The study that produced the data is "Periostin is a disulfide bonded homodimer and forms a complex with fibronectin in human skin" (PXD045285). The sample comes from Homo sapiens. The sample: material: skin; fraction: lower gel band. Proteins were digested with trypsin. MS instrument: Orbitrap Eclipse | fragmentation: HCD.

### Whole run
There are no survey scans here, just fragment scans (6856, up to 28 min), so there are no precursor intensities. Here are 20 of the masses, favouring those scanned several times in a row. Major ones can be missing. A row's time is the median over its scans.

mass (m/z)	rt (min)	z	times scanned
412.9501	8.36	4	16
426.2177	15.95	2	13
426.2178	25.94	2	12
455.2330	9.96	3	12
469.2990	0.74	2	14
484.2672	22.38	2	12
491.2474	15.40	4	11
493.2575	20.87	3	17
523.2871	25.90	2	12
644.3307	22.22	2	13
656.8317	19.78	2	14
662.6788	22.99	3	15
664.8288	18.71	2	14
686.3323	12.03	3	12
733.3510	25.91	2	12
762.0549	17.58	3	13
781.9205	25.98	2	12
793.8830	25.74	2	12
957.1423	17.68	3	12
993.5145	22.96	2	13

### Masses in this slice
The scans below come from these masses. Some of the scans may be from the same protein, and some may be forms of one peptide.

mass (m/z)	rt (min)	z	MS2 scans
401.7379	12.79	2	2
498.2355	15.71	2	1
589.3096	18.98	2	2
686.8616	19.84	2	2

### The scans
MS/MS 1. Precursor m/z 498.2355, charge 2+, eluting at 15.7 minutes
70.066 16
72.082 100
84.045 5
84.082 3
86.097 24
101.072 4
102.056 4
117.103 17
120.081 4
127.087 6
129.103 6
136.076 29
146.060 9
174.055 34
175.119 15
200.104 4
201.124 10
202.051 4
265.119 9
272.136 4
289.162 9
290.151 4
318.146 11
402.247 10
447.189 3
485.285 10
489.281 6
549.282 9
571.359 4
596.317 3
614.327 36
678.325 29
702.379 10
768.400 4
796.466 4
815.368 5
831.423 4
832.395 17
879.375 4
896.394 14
First choice: VW[+31.9898]EM[+15.9949]LNR (90%)
Protein: Envoplakin (EVPL, Q92817)
Fragment ions: 72.082: immonium V, 84.045: immonium E-18, 86.097: immonium L/I, 102.056: immonium E, 175.119: y1, 272.136: y2-17, 289.162: y2, 290.151: a2, 318.146: b2, 402.247: y3, 447.189: b3, 485.285: y4-64, 549.282: y4, 614.327: y5-64, 678.325: y5, 832.395: y6-64, 879.375: y6-17, 896.394: y6

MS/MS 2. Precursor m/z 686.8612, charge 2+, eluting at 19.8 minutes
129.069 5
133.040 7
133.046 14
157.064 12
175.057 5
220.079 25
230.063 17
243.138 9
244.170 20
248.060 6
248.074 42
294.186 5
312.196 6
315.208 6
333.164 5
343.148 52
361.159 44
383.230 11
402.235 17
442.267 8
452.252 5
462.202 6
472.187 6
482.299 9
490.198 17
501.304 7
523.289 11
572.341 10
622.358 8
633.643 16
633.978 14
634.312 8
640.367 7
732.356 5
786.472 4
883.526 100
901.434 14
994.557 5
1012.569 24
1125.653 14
First choice: C[+57.0215]SLEPTLAVSAPK (99%)
Protein: Envoplakin (EVPL, Q92817)
Fragment ions: 333.164: a3, 343.148: b3-18, 361.159: b3, 383.230: internal-PTLA, 402.235: y4, 442.267: y9^2, 462.202: a4, 472.187: b4-18, 482.299: internal-PTLAV, 490.198: b4, 501.304: y5, 572.341: y6, 786.472: y8, 883.526: y9, 994.557: y10-18, 1012.569: y10, 1125.653: y11

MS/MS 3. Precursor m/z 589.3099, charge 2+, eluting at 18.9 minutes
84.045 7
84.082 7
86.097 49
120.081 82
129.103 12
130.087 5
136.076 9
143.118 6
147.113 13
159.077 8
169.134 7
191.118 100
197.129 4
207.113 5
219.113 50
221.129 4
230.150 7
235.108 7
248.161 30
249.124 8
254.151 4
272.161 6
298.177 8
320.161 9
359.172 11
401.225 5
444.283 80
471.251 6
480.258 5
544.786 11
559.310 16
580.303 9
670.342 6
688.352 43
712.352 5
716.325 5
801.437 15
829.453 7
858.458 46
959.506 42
First choice: AFTGIEDPVTK (99%)
Protein: Envoplakin (EVPL, Q92817)
Fragment ions: 84.045: immonium E-18, 84.082: immonium K-17, 86.097: immonium L/I, 120.081: immonium F, 129.103: y1-18, 130.087: y1-17, 147.113: y1, 159.077: internal-TG, 169.134: internal-PV-28, 191.118: a2, 197.129: internal-PV, 219.113: b2, 221.129: internal-FT-28, 230.150: y2-18, 248.161: y2, 249.124: internal-FT, 254.151: internal-TGI-18, 272.161: internal-TGI, 298.177: internal-PVT, 320.161: b3, 359.172: b4-18, 401.225: y7^2, 444.283: y4, 471.251: y9-18^2, 480.258: y9^2, 544.786: y10-18^2, 559.310: y5, 580.303: precursor-18^2, 670.342: y6-18, 688.352: y6, 716.325: b7-18, 801.437: y7, 858.458: y8, 959.506: y9

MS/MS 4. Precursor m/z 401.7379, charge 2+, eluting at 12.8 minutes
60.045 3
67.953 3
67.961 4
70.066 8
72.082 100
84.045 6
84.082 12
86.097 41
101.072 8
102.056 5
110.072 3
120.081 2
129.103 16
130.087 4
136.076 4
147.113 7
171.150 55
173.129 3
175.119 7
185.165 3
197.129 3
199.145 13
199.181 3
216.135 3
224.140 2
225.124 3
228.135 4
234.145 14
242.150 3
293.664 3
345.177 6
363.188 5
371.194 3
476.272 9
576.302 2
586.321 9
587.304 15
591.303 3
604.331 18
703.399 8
First choice: VVQLESK (99%)
Protein: Envoplakin (EVPL, Q92817)
Fragment ions: 60.045: immonium S, 72.082: immonium V, 84.045: immonium E-18, 84.082: immonium K-17, 86.097: immonium L/I, 101.072: immonium Q, 102.056: immonium E, 129.103: y1-18, 130.087: y1-17, 147.113: y1, 171.150: a2, 199.145: b2, 216.135: y2-18, 228.135: internal-VQ, 234.145: y2, 242.150: internal-QL, 293.664: y5-18^2, 345.177: y3-18, 363.188: y3, 371.194: internal-QLE, 476.272: y4, 586.321: y5-18, 587.304: y5-17, 604.331: y5, 703.399: y6

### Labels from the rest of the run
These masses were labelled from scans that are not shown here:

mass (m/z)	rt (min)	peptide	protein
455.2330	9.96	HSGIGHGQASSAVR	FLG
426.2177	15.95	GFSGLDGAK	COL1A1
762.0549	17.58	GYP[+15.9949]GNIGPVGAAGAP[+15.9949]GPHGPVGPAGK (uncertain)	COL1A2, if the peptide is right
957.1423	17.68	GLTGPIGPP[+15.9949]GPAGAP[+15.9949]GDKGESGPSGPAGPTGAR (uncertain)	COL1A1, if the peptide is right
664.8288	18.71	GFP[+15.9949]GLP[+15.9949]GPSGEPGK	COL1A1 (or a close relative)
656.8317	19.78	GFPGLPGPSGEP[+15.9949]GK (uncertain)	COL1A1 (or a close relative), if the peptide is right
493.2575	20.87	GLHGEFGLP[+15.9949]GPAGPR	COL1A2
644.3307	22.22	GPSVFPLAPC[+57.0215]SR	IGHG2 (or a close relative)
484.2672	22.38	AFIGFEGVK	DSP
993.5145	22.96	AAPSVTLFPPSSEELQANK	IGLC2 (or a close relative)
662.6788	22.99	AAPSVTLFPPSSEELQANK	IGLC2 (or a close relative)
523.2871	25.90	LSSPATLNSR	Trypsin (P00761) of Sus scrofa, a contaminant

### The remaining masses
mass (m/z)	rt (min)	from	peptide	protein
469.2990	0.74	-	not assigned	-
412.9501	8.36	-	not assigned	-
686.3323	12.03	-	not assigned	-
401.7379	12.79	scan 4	VVQLESK	EVPL
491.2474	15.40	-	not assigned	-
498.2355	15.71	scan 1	VW[+31.9898]EM[+15.9949]LNR	EVPL
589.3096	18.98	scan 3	AFTGIEDPVTK	EVPL
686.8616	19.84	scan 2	C[+57.0215]SLEPTLAVSAPK	EVPL
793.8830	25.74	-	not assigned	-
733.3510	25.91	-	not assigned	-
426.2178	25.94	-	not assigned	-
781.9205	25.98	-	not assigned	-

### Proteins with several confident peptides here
- Scans 1, 2, 3 and 4: 4 peptides of Envoplakin (EVPL, Q92817). These scans cover residues 830-842, 1000-1006, 1539-1545 and 1902-1912 of its 2033 residues.